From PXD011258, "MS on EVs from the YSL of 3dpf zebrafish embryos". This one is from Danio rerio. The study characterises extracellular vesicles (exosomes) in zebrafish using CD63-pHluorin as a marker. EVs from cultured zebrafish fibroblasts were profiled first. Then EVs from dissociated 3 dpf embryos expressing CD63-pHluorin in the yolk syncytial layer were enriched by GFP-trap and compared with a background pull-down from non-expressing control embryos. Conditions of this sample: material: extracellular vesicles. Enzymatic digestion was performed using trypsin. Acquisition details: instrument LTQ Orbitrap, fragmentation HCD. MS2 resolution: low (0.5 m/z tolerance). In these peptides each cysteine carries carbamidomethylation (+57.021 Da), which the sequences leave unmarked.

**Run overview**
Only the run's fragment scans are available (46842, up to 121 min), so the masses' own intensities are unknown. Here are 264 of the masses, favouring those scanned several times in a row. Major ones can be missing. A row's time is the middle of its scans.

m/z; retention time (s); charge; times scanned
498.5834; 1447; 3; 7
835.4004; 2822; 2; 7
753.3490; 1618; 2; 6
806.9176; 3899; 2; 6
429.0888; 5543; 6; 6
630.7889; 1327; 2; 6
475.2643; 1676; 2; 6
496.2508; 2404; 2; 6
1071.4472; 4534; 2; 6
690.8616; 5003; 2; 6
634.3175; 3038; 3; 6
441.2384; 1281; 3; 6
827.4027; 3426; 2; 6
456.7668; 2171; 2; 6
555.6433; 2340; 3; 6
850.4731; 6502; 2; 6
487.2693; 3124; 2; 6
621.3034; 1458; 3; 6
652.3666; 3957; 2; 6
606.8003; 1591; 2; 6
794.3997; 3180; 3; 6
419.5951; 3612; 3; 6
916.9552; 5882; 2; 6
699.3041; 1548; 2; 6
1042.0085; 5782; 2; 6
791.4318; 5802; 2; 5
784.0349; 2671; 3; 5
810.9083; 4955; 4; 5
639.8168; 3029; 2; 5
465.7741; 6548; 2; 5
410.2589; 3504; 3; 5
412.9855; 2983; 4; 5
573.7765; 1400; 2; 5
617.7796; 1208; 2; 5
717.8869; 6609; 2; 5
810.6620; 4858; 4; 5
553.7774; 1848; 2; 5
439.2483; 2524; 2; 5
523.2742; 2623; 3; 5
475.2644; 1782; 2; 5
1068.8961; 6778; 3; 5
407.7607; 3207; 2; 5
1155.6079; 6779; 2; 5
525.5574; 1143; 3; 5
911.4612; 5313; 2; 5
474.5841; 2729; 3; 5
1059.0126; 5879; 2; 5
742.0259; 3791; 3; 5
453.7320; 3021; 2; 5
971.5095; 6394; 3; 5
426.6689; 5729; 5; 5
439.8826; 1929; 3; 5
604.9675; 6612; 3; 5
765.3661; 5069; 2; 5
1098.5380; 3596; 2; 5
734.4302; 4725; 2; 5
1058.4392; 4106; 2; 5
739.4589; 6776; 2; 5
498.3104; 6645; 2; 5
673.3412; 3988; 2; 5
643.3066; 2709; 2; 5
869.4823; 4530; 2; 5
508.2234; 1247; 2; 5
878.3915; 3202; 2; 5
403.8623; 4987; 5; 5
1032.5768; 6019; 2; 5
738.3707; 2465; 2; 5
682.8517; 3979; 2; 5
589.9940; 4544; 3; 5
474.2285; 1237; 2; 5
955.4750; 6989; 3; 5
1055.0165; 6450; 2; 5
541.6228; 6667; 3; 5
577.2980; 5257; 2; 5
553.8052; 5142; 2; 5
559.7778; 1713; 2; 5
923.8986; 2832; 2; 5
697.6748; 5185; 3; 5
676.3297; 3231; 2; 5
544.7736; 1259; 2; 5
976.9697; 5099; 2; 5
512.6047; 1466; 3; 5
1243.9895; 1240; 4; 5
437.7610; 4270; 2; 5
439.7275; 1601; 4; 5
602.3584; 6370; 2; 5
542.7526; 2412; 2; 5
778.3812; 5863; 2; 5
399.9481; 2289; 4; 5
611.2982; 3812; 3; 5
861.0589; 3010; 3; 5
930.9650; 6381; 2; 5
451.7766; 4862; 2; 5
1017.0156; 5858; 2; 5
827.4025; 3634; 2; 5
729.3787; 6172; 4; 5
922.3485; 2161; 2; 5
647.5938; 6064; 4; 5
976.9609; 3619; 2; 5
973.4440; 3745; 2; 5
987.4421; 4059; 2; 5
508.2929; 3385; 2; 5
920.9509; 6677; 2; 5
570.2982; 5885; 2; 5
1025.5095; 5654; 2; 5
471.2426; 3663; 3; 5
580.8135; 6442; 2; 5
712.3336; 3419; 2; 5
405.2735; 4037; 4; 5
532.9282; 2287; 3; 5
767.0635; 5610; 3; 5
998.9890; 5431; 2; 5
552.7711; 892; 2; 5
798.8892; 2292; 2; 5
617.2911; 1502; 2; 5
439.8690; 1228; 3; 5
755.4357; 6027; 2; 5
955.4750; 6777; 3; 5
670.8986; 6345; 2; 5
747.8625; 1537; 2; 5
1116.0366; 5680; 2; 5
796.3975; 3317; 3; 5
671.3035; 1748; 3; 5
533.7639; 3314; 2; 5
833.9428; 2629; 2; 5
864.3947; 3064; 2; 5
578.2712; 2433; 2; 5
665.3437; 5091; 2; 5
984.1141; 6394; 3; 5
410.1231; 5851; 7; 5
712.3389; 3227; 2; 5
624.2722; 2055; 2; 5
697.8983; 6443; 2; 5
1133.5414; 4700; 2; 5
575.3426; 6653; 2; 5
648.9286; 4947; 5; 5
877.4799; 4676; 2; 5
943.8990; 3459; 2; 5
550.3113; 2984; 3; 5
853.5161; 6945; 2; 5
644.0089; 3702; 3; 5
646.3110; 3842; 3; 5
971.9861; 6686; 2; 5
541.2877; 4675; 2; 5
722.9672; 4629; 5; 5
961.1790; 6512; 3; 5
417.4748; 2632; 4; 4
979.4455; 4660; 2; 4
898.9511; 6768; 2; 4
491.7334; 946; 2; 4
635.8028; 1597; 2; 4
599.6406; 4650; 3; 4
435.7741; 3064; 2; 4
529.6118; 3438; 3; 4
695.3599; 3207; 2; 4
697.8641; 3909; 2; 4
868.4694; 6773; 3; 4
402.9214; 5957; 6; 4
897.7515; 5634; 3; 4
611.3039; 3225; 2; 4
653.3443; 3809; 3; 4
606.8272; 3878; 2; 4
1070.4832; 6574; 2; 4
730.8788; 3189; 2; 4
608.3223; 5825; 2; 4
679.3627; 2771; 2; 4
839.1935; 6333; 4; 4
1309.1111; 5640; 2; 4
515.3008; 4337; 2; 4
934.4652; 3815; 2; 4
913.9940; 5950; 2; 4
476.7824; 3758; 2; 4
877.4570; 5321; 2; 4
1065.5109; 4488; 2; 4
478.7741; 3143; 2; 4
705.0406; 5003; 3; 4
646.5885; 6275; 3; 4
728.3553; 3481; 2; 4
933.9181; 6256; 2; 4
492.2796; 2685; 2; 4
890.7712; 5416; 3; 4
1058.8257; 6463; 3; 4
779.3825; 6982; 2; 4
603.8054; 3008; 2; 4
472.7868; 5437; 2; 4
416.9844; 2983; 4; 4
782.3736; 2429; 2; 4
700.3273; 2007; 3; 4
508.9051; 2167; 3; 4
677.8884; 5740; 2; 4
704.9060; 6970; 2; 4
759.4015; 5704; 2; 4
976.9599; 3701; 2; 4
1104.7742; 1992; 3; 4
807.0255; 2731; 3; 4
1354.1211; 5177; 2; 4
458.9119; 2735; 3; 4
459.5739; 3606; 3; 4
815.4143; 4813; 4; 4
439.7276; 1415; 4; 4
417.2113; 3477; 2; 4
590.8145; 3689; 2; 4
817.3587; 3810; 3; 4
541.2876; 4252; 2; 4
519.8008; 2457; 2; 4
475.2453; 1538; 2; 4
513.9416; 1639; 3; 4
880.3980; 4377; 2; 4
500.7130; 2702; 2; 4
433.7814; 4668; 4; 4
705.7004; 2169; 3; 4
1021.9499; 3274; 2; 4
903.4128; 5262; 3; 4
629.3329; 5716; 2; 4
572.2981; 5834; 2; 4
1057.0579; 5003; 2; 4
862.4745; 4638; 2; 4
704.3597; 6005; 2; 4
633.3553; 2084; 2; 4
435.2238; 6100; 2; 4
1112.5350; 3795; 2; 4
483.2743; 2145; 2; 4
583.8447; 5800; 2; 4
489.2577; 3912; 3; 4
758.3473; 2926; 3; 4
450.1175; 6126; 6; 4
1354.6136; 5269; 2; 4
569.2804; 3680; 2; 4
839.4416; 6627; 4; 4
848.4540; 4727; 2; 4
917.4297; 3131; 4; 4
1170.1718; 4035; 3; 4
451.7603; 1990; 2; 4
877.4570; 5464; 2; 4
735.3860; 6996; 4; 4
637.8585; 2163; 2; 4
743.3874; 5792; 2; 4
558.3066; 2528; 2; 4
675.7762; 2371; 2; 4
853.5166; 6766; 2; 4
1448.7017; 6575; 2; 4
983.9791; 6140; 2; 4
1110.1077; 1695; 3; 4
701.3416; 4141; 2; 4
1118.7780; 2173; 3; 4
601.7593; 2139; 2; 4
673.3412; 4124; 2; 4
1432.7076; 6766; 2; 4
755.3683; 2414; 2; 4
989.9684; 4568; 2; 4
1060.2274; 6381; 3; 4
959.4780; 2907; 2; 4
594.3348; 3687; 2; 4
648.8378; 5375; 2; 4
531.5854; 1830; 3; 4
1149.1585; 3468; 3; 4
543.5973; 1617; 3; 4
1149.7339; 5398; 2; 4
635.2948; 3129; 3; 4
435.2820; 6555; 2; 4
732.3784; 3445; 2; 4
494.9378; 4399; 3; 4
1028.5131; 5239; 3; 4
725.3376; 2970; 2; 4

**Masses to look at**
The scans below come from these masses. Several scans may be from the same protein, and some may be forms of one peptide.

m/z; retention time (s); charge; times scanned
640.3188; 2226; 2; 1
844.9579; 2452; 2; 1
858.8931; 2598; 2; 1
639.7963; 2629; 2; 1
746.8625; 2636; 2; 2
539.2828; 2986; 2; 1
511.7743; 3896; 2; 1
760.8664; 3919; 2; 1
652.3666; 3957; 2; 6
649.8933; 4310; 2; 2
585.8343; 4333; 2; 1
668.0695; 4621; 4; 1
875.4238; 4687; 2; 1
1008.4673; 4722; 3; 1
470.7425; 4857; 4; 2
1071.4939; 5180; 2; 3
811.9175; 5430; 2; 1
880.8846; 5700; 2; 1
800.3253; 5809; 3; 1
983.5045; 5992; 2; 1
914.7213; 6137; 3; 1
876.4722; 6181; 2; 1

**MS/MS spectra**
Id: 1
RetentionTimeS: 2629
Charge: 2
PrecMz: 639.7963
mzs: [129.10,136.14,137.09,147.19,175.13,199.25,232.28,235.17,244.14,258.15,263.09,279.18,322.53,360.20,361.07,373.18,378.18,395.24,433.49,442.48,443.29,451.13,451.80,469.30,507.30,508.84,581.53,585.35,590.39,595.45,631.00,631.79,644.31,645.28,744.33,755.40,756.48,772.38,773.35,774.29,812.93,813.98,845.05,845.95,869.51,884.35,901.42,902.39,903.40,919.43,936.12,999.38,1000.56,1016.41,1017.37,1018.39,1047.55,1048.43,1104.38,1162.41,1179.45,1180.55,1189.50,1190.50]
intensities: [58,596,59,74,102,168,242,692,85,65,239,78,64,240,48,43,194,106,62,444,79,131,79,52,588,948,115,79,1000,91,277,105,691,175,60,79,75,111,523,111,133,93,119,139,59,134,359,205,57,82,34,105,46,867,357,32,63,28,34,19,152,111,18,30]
Explained peaks: 175.13 y(1); 232.28 y(2); 360.20 y(3); 507.30 y(4); 644.31 y(5); 773.35 y(6); 901.42 y(7); 1016.41 y(8); 508.84 y(8)++; 1179.45 y(9); 590.39 y(9)++; 263.09 b(2); 378.18 b(3); 772.38 b(6); 919.43 b(7); 1047.55 b(8); 1104.38 b(9); 884.35 y(7)-NH3; 999.38 y(8)-NH3; 1162.41 y(9)-NH3; 235.17 a(2); 744.33 a(6); 451.13 y(7)++ or b(7)-H2O++; 631.00 p-H2O++; 136.14 Imm-Y; 361.07 y(3) isotope; 645.28 y(5) isotope; 774.29 y(6) isotope; 1000.56 y(8)-NH3 isotope; 1017.37 y(8) isotope; 1048.43 b(8) isotope; 1180.55 y(9) isotope
Proposed sequence: VYDQEHFQGR (0.99)
From: Crystallin, beta A1b (cryba1b, Q6DGY4)

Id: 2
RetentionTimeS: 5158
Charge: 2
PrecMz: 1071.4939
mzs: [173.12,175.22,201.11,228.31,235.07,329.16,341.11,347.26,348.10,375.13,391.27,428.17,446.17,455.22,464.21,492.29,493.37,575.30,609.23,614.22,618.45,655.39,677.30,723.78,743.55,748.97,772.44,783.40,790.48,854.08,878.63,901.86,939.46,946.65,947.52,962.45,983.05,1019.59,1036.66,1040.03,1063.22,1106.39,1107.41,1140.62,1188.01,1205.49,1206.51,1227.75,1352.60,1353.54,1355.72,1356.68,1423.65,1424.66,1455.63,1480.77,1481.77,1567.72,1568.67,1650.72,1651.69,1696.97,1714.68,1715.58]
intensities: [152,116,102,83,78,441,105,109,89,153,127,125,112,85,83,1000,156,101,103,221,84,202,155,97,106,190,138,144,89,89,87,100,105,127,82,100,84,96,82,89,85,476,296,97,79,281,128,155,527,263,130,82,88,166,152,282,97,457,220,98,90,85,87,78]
Explained peaks: 175.22 y(1); 492.29 y(4); 655.39 y(5); 783.40 y(6); 1106.39 y(8); 1205.49 y(9); 1352.60 y(10); 677.30 y(10)++; 1423.65 y(11); 1480.77 y(12); 1567.72 y(13); 1714.68 y(14); 201.11 b(2); 329.16 b(3); 428.17 b(4); 575.30 b(5); 790.48 b(8); 1036.66 b(10); 1650.72 b(14); 772.44 b(8)-H2O; 173.12 a(2); 493.37 y(4) isotope; 1107.41 y(8) isotope; 1206.51 y(9) isotope; 1353.54 y(10) isotope; 1481.77 y(12) isotope; 1568.67 y(13) isotope; 1651.69 b(14) isotope; 1715.58 y(14) isotope
Proposed sequence: SIQVM[Oxidation]SGAFVCYQYPGYR (0.99)
From: Crystallin, beta A1b (cryba1b, Q6DGY4)

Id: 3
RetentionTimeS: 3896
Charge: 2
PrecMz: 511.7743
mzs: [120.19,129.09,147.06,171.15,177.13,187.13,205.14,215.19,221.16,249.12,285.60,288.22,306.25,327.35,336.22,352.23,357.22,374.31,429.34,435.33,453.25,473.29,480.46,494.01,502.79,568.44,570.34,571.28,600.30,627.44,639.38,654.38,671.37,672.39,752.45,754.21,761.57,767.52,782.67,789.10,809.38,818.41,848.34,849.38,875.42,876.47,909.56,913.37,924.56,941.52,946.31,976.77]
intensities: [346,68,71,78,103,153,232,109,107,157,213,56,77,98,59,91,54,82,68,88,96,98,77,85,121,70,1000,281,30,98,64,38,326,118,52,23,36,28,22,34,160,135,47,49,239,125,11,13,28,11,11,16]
Explained peaks: 374.31 y(3); 473.29 y(4); 570.34 y(5); 285.60 y(5)++; 671.37 y(6); 336.22 y(6)++; 818.41 y(7); 875.42 y(8); 205.14 b(2); 352.23 b(3); 453.25 b(4); 848.34 b(8); 357.22 y(3)-NH3; 654.38 y(6)-NH3; 327.35 y(6)-H2O++; 429.34 y(8)-H2O++; 187.13 b(2)-H2O; 177.13 a(2); 502.79 p-H2O++; 571.28 y(5) isotope; 672.39 y(6) isotope; 876.47 y(8) isotope
Proposed sequence: FGFTPVQAR (0.99)
From: Lysosomal dipeptide transporter MFSD1 (mfsd1, Q32LQ6)

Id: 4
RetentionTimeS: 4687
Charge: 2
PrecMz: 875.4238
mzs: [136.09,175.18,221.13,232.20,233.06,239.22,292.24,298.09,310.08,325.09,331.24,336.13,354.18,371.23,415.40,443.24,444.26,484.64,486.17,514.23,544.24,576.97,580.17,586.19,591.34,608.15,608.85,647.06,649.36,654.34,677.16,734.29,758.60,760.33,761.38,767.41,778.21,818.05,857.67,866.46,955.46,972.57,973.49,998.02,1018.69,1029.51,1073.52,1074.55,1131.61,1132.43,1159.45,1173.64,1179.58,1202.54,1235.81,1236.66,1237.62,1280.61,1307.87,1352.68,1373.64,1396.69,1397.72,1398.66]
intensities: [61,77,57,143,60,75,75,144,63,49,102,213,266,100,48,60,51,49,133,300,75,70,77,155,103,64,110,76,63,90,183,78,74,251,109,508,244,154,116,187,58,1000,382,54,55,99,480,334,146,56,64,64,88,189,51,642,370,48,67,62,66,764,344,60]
Explained peaks: 175.18 y(1); 232.20 y(2); 331.24 y(3); 591.34 y(5); 972.57 y(9); 1073.52 y(10); 1236.66 y(11); 1396.69 y(12); 767.41 y(13)++; 818.05 y(14)++; 354.18 b(3); 514.23 b(4); 677.16 b(5); 778.21 b(6); 1159.45 b(10); 955.46 y(9)-NH3; 336.13 b(3)-H2O; 760.33 b(6)-H2O; 486.17 a(4); 649.36 a(5); 866.46 p-H2O++; 136.09 Imm-Y; 973.49 y(9) isotope; 1074.55 y(10) isotope; 1237.62 y(11) isotope; 1397.72 y(12) isotope
Proposed sequence: DTHCYTPNAVFIVGR (0.99)
From: Novel rhamnose binding lectin precursor (si:dkeyp-98a7.9, A0A286YAC7)

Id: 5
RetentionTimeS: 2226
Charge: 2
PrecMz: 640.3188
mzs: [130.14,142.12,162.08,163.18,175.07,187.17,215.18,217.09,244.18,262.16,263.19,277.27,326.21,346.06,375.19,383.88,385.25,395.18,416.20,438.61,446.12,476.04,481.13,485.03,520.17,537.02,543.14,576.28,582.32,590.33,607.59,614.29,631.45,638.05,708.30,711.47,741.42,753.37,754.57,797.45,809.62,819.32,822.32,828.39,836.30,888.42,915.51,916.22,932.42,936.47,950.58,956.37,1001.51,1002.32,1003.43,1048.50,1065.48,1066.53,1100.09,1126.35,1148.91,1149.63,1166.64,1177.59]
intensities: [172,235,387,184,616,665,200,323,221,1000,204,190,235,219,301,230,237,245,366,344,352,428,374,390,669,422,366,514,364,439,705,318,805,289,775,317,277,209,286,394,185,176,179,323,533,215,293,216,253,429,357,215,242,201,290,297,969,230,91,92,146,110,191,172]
Explained peaks: 175.07 y(1); 520.17 y(4); 708.30 y(6); 836.30 y(7); 950.58 y(8); 476.04 y(8)++; 1065.48 y(9); 1166.64 y(10); 215.18 b(2); 819.32 y(7)-NH3; 932.42 y(8)-H2O; 1048.50 y(9)-NH3; 187.17 a(2); 631.45 p-H2O++; 1066.53 y(9) isotope
Proposed sequence: LTDNQTSTMIR (0.99)
From: Protein argonaute-2 (ago2, A0A8M3AKD0)

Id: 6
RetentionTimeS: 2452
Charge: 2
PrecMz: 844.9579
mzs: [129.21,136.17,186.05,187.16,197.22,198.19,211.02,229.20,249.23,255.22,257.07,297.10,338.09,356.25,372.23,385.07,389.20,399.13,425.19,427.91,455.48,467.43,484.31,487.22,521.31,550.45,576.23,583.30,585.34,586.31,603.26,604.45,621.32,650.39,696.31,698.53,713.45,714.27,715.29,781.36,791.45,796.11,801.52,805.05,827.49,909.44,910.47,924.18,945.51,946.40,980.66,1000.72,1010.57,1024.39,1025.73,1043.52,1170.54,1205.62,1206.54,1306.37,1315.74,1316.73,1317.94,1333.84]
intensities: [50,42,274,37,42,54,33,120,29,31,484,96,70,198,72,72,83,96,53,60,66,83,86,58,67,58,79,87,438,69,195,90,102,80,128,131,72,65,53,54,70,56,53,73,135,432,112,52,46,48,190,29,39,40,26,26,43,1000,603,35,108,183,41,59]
Explained peaks: 389.20 y(3); 585.34 y(5); 713.45 y(6); 909.44 y(8); 455.48 y(8)++; 980.66 y(9); 1205.62 y(11); 603.26 y(11)++; 1333.84 y(12); 186.05 b(2); 257.07 b(3); 356.25 b(4); 484.31 b(5); 372.23 y(3)-NH3; 696.31 y(6)-NH3; 1315.74 y(12)-H2O; 1316.73 y(12)-NH3; 338.09 b(4)-H2O; 229.20 a(3); 586.31 y(5) isotope; 910.47 y(8) isotope; 1206.54 y(11) isotope
Proposed sequence: NAAVQPQAPVQPVQNK (0.99)
From: a variant or close relative of Golgi integral membrane protein 4a isoform X1 (golim4a, A0AC58HS17)

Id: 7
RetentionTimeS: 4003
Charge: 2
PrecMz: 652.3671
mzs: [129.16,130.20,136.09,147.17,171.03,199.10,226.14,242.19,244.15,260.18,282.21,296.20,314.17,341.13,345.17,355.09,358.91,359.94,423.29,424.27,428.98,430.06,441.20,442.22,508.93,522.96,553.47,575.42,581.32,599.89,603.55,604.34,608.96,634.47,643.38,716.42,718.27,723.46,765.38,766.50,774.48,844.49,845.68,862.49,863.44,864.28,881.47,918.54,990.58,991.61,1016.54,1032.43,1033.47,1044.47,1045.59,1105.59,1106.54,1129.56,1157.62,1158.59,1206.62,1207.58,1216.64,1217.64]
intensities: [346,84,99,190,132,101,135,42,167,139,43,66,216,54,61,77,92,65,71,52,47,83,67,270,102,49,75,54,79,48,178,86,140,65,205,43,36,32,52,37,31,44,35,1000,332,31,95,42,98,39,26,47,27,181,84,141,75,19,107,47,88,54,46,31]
Explained peaks: -
Proposed sequence: not identified

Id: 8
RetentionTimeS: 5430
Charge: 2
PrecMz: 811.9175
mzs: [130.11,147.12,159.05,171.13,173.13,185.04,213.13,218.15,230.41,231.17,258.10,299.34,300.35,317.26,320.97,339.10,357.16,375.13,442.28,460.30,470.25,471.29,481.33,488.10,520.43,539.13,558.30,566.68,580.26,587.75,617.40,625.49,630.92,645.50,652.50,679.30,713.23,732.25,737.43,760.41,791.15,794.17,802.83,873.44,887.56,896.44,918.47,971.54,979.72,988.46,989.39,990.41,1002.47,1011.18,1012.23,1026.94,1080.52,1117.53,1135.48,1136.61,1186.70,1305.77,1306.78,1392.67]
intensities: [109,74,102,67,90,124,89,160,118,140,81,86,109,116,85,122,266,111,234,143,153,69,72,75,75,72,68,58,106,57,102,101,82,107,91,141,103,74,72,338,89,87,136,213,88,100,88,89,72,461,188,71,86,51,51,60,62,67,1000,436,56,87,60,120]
Explained peaks: 147.12 y(1); 218.15 y(2); 317.26 y(3); 645.50 y(6); 760.41 y(7); 873.44 y(8); 988.46 y(9); 1135.48 y(10); 1305.77 y(12); 1392.67 y(13); 231.17 b(2); 375.13 b(4); 488.10 b(5); 130.11 y(1)-NH3; 299.34 y(3)-H2O; 971.54 y(9)-NH3; 1117.53 y(10)-H2O; 213.13 b(2)-H2O; 357.16 b(4)-H2O; 470.25 b(5)-H2O; 617.40 b(6)-H2O; 732.25 b(7)-H2O; 460.30 a(5); 802.83 p-H2O++; 989.39 y(9) isotope; 1136.61 y(10) isotope
Proposed sequence: ETSGIFDIDQTVVAK (0.99)
From: Protein RRP5 homolog (pdcd11, A0A8M1NCQ8)

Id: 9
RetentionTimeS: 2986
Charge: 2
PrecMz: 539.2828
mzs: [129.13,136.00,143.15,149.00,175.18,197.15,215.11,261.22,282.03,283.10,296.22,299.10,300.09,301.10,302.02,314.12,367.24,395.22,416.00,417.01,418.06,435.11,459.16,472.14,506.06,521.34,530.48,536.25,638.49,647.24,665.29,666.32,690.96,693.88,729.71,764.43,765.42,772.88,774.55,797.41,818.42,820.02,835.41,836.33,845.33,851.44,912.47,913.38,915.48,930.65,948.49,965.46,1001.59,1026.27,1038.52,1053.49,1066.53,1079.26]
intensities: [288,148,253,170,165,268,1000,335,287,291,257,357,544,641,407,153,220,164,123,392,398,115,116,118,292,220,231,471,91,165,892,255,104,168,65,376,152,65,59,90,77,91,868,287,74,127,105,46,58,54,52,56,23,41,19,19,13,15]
Explained peaks: 261.22 y(2); 536.25 y(4); 665.29 y(5); 764.43 y(6); 835.41 y(7); 418.06 y(7)++; 948.49 y(8); 314.12 b(3); 129.13 y(1)-H2O; 647.24 y(5)-H2O; 818.42 y(7)-NH3; 296.22 b(3)-H2O; 395.22 b(4)-H2O; 215.11 a(2); 530.48 p-H2O++; 666.32 y(5) isotope; 765.42 y(6) isotope; 836.33 y(7) isotope
Proposed sequence: EIAVEFQNK (0.95)
From: Apolipoprotein B-100 (apobb.2, A0A8M1RMK1)

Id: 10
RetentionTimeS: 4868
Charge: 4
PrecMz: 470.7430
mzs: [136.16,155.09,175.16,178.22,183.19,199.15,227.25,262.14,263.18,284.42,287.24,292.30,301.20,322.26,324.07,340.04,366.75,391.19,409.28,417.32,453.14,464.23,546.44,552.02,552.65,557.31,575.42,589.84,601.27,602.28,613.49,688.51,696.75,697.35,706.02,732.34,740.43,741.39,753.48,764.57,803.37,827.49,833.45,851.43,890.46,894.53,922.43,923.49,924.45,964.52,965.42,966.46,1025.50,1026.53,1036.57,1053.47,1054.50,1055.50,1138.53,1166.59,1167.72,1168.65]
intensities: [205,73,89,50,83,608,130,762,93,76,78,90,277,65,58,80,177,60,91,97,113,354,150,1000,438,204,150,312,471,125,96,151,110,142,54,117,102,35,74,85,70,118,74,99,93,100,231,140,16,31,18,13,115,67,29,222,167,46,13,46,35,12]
Explained peaks: 175.16 y(1); 262.14 y(2); 464.23 y(4); 601.27 y(5); 301.20 y(5)++; 732.34 y(6); 366.75 y(6)++; 803.37 y(7); 890.46 y(8); 1053.47 y(9); 1166.59 y(10); 552.02 y(14)+++; 589.84 y(15)+++; 227.25 b(2); 697.35 b(6)-NH3; 199.15 a(2); 827.49 b(7) or y(14)++; 136.16 Imm-Y; 602.28 y(5) isotope; 1054.50 y(9) isotope; 1167.72 y(10) isotope
Proposed sequence: LISFRPIYSAMHSDSR (0.99)
From: Crystallin, beta A1b (cryba1b, Q6DGY4)

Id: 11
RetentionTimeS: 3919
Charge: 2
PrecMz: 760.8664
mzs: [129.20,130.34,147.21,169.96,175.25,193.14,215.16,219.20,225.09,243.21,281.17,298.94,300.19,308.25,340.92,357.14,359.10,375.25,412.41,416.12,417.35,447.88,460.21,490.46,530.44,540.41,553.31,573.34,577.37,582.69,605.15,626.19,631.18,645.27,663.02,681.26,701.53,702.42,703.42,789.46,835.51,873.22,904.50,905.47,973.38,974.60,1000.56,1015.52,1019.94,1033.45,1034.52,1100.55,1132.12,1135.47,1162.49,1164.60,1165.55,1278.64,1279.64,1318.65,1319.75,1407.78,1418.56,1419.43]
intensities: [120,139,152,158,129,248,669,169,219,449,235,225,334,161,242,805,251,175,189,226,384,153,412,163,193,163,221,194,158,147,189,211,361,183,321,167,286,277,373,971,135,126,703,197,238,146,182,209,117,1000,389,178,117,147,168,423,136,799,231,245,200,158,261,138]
Explained peaks: 175.25 y(1); 417.35 y(3); 530.44 y(4); 702.42 y(6); 789.46 y(7); 904.50 y(8); 1033.45 y(9); 1164.60 y(10); 1278.64 y(11); 1407.78 y(12); 243.21 b(2); 357.14 b(3); 1015.52 y(9)-H2O; 225.09 b(2)-H2O; 973.38 b(9)-H2O; 215.16 a(2); 460.21 a(4); 1318.65 a(12); 905.47 y(8) isotope; 1034.52 y(9) isotope; 1165.55 y(10) isotope; 1279.64 y(11) isotope
Proposed sequence: IENMEDSATIEIR (0.99)
From: Myosin-binding protein C, fast-type (mybpc2b, A0A8M1N4T5)

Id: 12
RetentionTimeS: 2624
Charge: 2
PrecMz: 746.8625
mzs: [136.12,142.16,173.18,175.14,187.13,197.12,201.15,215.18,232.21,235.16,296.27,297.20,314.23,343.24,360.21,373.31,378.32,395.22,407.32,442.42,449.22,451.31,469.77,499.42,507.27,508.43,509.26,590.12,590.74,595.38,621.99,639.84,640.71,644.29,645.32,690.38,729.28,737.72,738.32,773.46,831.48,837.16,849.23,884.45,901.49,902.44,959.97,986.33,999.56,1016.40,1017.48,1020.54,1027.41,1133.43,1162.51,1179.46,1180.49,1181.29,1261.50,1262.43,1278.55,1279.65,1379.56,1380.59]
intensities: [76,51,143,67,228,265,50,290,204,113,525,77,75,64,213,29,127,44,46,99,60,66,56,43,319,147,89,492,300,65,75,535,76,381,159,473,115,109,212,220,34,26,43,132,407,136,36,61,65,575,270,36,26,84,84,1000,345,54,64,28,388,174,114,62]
Compared with scan 1, the neutral mass is about 214.13 Da heavier. The peaks in common include that scan's y(3), y(4), y(5), y(6), y(7), y(8), y(9) and y(9)++. Moved by the same mass: that scan's b(6) to 986.33 (b(8) here), b(7) to 1133.43 (b(9) here).
Explained peaks: 175.14 y(1); 232.21 y(2); 360.21 y(3); 507.27 y(4); 644.29 y(5); 773.46 y(6); 901.49 y(7); 451.31 y(7)++; 1016.40 y(8); 1179.46 y(9); 590.12 y(9)++; 1278.55 y(10); 639.84 y(10)++; 1379.56 y(11); 690.38 y(11)++; 215.18 b(2); 314.23 b(3); 986.33 b(8); 1133.43 b(9); 343.24 y(3)-NH3; 378.32 y(6)-H2O++; 884.45 y(7)-NH3; 442.42 y(7)-H2O++; 999.56 y(8)-NH3; 1162.51 y(9)-NH3; 197.12 b(2)-H2O; 296.27 b(3)-H2O; 831.48 b(7)-H2O; 187.13 a(2); 449.22 a(4); 737.72 p-H2O++; 136.12 Imm-Y; 508.43 y(4) isotope; 645.32 y(5) isotope; 902.44 y(7) isotope; 1017.48 y(8) isotope; 1180.49 y(9) isotope; 1279.65 y(10) isotope; 1380.59 y(11) isotope
Proposed sequence: ITVYDQEHFQGR (0.99)
From: Crystallin, beta A1b (cryba1b, Q6DGY4)

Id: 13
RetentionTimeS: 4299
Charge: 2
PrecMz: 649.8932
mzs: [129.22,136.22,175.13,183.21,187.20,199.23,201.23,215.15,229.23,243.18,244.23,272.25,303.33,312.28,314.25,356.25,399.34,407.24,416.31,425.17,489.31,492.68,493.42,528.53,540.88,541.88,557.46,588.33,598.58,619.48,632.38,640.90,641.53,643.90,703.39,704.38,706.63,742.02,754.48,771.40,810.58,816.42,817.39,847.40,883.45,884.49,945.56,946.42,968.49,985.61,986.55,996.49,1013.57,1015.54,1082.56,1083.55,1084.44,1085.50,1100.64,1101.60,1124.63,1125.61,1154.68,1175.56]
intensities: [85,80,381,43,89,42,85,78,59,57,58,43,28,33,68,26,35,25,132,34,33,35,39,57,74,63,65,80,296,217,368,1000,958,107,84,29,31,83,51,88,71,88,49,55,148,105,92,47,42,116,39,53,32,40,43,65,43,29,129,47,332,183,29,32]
Explained peaks: 175.13 y(1); 303.33 y(2); 632.38 y(5); 1100.64 y(9); 199.23 b(1); 312.28 b(2); 425.17 b(3); 996.49 b(8); 1124.63 b(9); 1082.56 y(9)-H2O; 1083.55 y(9)-NH3; 407.24 b(3)-H2O; 640.90 p-H2O++; 1084.44 y(9)-NH3 isotope; 1101.60 y(9) isotope; 1125.61 b(9) isotope
Proposed sequence: [Acetyl]-RLLLEETVKR (0.60); else something else (0.40)
From: acetyl-CoA carboxylase (acaca, A0A8M9PK80), if the peptide is right

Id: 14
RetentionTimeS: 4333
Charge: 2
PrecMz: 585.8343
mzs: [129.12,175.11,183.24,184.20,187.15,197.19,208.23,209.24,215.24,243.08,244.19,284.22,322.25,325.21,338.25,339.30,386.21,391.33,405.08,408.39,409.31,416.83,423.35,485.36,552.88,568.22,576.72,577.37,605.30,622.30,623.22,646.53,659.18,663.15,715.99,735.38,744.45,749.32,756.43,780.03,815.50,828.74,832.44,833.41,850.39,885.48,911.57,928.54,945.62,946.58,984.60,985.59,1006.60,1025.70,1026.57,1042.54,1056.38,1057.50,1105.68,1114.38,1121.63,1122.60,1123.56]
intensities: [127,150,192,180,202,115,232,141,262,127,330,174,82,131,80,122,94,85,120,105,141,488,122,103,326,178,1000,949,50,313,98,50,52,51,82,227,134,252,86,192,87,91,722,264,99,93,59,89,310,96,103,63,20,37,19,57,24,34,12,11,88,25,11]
Explained peaks: 175.11 y(1); 338.25 y(2); 409.31 y(3); 622.30 y(5); 735.38 y(6); 832.44 y(7); 416.83 y(7)++; 945.62 y(8); 1042.54 y(9); 339.30 b(3); 605.30 y(5)-NH3; 928.54 y(8)-NH3; 1025.70 y(9)-NH3; 322.25 b(3)-NH3; 744.45 b(7)-H2O; 815.50 b(8)-H2O; 576.72 p-H2O++; 623.22 y(5) isotope; 946.58 y(8) isotope; 1026.57 y(9)-NH3 isotope
Proposed sequence: QPLPLNVAYR (0.99)
From: Interleukin enhancer-binding factor 2 homolog (ilf2, Q6NZ06)

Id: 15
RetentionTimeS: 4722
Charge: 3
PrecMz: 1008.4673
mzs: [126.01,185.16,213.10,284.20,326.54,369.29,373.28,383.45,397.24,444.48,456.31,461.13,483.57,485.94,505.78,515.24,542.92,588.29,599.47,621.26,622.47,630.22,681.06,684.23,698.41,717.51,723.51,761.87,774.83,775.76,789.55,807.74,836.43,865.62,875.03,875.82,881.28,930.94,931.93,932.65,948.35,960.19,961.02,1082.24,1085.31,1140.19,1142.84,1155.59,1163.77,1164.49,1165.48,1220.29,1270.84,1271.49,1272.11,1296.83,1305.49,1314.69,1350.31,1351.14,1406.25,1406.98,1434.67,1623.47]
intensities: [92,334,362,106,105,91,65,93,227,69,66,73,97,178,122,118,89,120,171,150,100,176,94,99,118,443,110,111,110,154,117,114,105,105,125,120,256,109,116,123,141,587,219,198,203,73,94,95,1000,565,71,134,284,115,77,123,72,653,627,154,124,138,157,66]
Explained peaks: 515.24 y(4); 630.22 y(5); 373.28 y(6)++; 485.94 y(8)++; 542.92 y(9)++; 717.51 y(12)++; 774.83 y(13)++; 881.28 y(15)++; 621.26 y(16)+++; 960.19 y(17)++; 1082.24 y(19)++; 1163.77 y(20)++; 1220.29 y(21)++; 1270.84 y(22)++; 1406.25 y(25)++; 213.10 b(2); 397.24 b(4); 698.41 b(7); 681.06 b(13)++; 1140.19 b(21)++; 185.16 a(2); 369.29 a(4); 456.31 a(5)
Proposed sequence: LVIASTLYEDGTPDDGEYNPQDDRPSR (0.99)
From: DNA-directed RNA polymerases I, II, and III subunit RPABC3 (polr2h, Q568H8)

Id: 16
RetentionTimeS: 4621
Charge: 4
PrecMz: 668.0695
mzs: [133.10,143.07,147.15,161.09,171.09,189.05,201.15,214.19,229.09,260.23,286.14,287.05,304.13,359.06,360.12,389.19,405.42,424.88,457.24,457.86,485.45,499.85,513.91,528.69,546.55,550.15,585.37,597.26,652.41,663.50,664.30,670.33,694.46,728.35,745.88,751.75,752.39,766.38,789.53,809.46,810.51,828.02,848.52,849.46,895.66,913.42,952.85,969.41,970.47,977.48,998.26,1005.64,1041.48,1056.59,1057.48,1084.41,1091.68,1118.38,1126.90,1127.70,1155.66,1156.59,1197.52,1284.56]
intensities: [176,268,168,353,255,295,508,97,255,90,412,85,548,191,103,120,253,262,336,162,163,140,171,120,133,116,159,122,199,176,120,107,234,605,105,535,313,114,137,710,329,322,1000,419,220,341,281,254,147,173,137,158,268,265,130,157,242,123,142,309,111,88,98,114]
Explained peaks: 147.15 y(1); 260.23 y(2); 597.26 y(5); 809.46 y(7); 405.42 y(7)++; 969.41 y(8); 485.45 y(8)++; 1056.59 y(9); 585.37 y(10)++; 1284.56 y(11); 499.85 y(13)+++; 1005.64 y(17)++; 1041.48 y(18)++; 1091.68 y(19)++; 728.35 y(19)+++; 1126.90 y(20)++; 751.75 y(20)+++; 789.53 y(21)+++; 828.02 y(22)+++; 189.05 b(2); 304.13 b(3); 171.09 b(2)-H2O; 286.14 b(3)-H2O; 161.09 a(2); 389.19 a(4); 528.69 y(14)+++ or y(9)++; 694.46 y(18)+++ or y(6)-H2O; 810.51 y(7) isotope; 970.47 y(8) isotope; 1057.48 y(9) isotope
Proposed sequence: STDIATACEHSVLDLSCPDHTVIK (0.99)
From: Novel rhamnose binding lectin precursor (si:dkeyp-98a7.9, A0A286YAC7)

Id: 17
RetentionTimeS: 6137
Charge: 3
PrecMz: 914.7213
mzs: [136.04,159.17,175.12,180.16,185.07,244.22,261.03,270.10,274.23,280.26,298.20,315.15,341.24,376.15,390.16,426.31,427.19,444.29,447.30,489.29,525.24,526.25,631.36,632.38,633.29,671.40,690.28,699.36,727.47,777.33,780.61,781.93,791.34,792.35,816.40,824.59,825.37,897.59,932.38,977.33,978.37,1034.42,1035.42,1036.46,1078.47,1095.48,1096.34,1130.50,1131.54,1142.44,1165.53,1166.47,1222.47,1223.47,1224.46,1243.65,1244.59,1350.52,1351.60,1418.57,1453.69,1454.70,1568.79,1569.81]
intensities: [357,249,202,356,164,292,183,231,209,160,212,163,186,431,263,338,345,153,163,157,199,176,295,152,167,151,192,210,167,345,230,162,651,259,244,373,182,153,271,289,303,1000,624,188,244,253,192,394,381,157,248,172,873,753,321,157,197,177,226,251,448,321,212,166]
Explained peaks: 175.12 y(1); 274.23 y(2); 631.36 y(5); 791.34 y(6); 977.33 y(7); 489.29 y(7)++; 1034.42 y(8); 1165.53 y(9); 1222.47 y(10); 1350.52 y(11); 824.59 y(14)++; 315.15 b(2); 444.29 b(3); 932.38 b(7); 1095.48 b(8); 298.20 b(2)-NH3; 427.19 b(3)-NH3; 525.24 b(4)-H2O; 1078.47 b(8)-NH3; 136.04 Imm-Y; 159.17 Imm-W; 632.38 y(5) isotope; 792.35 y(6) isotope; 1035.42 y(8) isotope; 1096.34 b(8) isotope; 1166.47 y(9) isotope; 1223.47 y(10) isotope
Proposed sequence: QWEVCNDYPSLQGMGWCNNEVR (0.99)
From: Crystallin, beta A1b (cryba1b, Q6DGY4)

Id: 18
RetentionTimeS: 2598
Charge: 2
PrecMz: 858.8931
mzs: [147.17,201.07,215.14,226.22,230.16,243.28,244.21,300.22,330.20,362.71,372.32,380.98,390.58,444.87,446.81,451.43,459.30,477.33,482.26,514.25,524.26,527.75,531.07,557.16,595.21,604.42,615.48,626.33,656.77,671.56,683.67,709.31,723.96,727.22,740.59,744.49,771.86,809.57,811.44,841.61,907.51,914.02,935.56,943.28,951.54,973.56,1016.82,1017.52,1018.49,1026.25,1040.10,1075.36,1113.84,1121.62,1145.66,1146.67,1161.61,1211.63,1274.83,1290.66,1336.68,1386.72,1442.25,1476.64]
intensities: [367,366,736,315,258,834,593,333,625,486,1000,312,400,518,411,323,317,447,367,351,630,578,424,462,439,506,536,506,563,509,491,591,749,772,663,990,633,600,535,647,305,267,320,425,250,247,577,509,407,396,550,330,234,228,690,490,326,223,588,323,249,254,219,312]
Explained peaks: 147.17 y(1); 372.32 y(3); 1145.66 y(10); 1274.83 y(11); 243.28 b(2); 1386.72 y(12)-NH3; 1146.67 y(10) isotope
Proposed sequence: ELAEEEMEQAGQPQK (0.60); else something else (0.40)
From: Golgi integral membrane protein 4a isoform X1 (golim4a, A0AC58HS17), if the peptide is right

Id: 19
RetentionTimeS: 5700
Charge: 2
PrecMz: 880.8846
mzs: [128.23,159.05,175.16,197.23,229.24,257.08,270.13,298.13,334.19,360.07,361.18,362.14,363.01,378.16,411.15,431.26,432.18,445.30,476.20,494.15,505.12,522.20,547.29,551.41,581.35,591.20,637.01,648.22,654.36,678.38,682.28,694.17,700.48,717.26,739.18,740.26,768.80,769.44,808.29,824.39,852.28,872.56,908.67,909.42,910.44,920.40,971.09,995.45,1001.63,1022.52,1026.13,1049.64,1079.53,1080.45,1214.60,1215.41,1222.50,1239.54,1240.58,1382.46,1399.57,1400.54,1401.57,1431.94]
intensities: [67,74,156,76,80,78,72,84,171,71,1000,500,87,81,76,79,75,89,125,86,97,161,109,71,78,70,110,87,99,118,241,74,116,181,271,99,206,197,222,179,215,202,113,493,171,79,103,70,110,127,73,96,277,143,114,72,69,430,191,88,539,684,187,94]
Explained peaks: 175.16 y(1); 361.18 y(2); 476.20 y(3); 547.29 y(4); 694.17 y(5); 808.29 y(6); 909.42 y(7); 1022.52 y(8); 1079.53 y(9); 1239.54 y(10); 1399.57 y(11); 700.48 y(11)++; 768.80 y(12)++; 522.20 b(4); 682.28 b(5); 739.18 b(6); 852.28 b(7); 1214.60 b(10); 1400.54 b(12); 1222.50 y(10)-NH3; 505.12 b(4)-NH3; 197.23 a(2); 334.19 a(3); 494.15 a(4); 1382.46 b(12)-H2O or y(11)-NH3; 159.05 Imm-W; 740.26 b(6) isotope; 910.44 y(7) isotope; 1080.45 y(9) isotope; 1215.41 b(10) isotope; 1240.58 y(10) isotope; 1401.57 b(12) isotope
Proposed sequence: [Gln->pyro-Glu]-QLHCCGITNFADWR (0.99)
From: Tetraspanin (tspan3a, Q4V915)

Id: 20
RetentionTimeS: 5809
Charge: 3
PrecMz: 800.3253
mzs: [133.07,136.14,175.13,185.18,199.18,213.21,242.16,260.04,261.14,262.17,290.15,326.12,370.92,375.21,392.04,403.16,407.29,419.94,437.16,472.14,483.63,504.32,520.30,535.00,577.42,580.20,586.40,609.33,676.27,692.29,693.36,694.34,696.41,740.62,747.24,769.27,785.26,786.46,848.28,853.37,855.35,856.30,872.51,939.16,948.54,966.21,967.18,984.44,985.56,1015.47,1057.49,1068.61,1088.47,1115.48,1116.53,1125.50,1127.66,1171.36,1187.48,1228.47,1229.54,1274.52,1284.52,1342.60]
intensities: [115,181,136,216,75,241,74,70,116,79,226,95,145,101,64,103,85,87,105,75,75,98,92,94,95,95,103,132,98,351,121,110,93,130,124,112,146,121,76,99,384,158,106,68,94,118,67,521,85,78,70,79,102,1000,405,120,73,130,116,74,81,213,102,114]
Explained peaks: 175.13 y(1); 375.21 y(3); 504.32 y(4); 692.29 y(6); 855.35 y(7); 984.44 y(8); 1115.48 y(9); 1228.47 y(10); 1342.60 y(11); 290.15 b(2); 437.16 b(3); 609.33 b(5); 769.27 b(6); 1057.49 b(8); 1171.36 b(9); 586.40 b(9)++; 1284.52 b(10); 948.54 b(15)++; 577.42 b(9)-H2O++; 133.07 a(1); 136.14 Imm-Y; 693.36 y(6) isotope; 856.30 y(7) isotope; 985.56 y(8) isotope; 1116.53 y(9) isotope
Proposed sequence: CEFTACCQNIMEYGMETVR (0.99)
From: Crystallin, beta A1b (cryba1b, Q6DGY4)

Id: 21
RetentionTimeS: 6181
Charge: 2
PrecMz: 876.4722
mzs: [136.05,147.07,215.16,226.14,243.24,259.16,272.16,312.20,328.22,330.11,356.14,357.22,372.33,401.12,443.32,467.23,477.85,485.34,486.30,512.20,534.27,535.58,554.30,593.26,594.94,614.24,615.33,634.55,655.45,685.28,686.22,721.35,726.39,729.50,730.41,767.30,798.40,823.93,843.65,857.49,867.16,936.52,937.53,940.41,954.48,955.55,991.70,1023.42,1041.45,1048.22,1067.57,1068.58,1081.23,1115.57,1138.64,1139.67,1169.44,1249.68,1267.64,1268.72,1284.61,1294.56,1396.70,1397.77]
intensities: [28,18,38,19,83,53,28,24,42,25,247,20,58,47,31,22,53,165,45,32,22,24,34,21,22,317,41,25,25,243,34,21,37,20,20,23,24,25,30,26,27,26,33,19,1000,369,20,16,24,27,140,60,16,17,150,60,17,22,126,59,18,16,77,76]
Explained peaks: 312.20 y(2); 954.48 y(7); 1067.57 y(8); 534.27 y(8)++; 1138.64 y(9); 614.24 b(6); 685.28 b(7); 554.30 y(4)-NH3; 936.52 b(9)-H2O; 615.33 b(6) isotope; 686.22 b(7) isotope; 955.55 y(7) isotope; 1068.58 y(8) isotope; 1139.67 y(9) isotope
Proposed sequence: NIEASVALRVQCVHR (0.70); else something else (0.30)
From: Sialic acid-binding Ig-like lectin 12 isoform X1 (si:ch73-380l3.4, A0ACD6B711), if the peptide is right

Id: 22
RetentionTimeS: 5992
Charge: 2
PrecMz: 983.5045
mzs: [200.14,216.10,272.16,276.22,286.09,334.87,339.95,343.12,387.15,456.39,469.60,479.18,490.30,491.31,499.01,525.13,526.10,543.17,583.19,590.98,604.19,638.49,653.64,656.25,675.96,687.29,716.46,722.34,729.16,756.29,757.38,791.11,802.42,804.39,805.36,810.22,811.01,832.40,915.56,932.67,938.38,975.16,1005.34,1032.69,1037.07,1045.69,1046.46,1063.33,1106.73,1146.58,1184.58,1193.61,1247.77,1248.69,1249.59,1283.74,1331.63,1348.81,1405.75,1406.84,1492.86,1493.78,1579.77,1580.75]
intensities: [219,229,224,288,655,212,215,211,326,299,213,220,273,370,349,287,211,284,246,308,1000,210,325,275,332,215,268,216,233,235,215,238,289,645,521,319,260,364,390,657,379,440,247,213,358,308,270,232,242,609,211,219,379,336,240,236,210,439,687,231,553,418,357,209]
Explained peaks: 276.22 y(2); 491.31 y(4); 604.19 y(5); 804.39 y(7); 932.67 y(8); 1045.69 y(9); 1146.58 y(10); 1247.77 y(11); 1348.81 y(12); 1405.75 y(13); 1492.86 y(14); 1579.77 y(15); 286.09 b(3); 387.15 b(4); 1331.63 y(12)-NH3; 456.39 b(5)-H2O; 543.17 b(6)-H2O; 802.42 b(9)-H2O; 1248.69 y(11) isotope; 1406.84 y(13) isotope; 1493.78 y(14) isotope; 1580.75 y(15) isotope
Proposed sequence: DGLTSSGTTTLQSILSQEK (0.99)
From: Apolipoprotein B-100 (apobb.2, A0A8M1RMK1)

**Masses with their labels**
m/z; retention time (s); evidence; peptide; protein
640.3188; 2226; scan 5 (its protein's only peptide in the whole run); LTDNQTSTMIR; ago2 (rests on one peptide)
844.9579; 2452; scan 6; NAAVQPQAPVQPVQNK; a variant or close relative of golim4a
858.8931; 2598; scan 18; ELAEEEMEQAGQPQK (uncertain); golim4a, if the peptide is right
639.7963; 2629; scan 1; VYDQEHFQGR; cryba1b
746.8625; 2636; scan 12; ITVYDQEHFQGR; cryba1b
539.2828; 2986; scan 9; EIAVEFQNK; apobb.2
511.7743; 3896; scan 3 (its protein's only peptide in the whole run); FGFTPVQAR; mfsd1 (rests on one peptide)
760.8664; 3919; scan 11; IENMEDSATIEIR; mybpc2b
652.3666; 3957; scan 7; unlabelled; -
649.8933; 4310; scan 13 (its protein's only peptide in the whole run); [Acetyl]-RLLLEETVKR (uncertain); acaca, if the peptide is right (rests on one peptide)
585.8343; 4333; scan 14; QPLPLNVAYR; ilf2
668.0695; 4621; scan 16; STDIATACEHSVLDLSCPDHTVIK; si:dkeyp-98a7.9
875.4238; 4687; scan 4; DTHCYTPNAVFIVGR; si:dkeyp-98a7.9
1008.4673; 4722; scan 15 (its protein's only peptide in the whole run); LVIASTLYEDGTPDDGEYNPQDDRPSR; polr2h (rests on one peptide)
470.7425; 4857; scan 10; LISFRPIYSAMHSDSR; cryba1b
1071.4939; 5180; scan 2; SIQVM[Oxidation]SGAFVCYQYPGYR; cryba1b
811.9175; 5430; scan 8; ETSGIFDIDQTVVAK; pdcd11
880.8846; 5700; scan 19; [Gln->pyro-Glu]-QLHCCGITNFADWR; tspan3a
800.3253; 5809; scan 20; CEFTACCQNIMEYGMETVR; cryba1b
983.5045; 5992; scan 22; DGLTSSGTTTLQSILSQEK; apobb.2
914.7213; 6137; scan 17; QWEVCNDYPSLQGMGWCNNEVR; cryba1b
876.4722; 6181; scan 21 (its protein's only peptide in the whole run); NIEASVALRVQCVHR (uncertain); si:ch73-380l3.4, if the peptide is right (rests on one peptide)

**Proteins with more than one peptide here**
- Scans 1, 2, 10, 12, 17 and 20: 6 peptides of Crystallin, beta A1b (cryba1b, Q6DGY4). These scans cover residues 16-27, 29-47, 93-108 and 121-160 of its 198 residues.
- Scans 4 and 16: 2 peptides of Novel rhamnose binding lectin precursor (si:dkeyp-98a7.9, A0A286YAC7). These scans cover residues 28-51 and 75-89 of its 128 residues.
- Scans 9 and 22: 2 peptides of Apolipoprotein B-100 (apobb.2, A0A8M1RMK1). These scans cover residues 1486-1504 and 2134-2142 of its 2633 residues.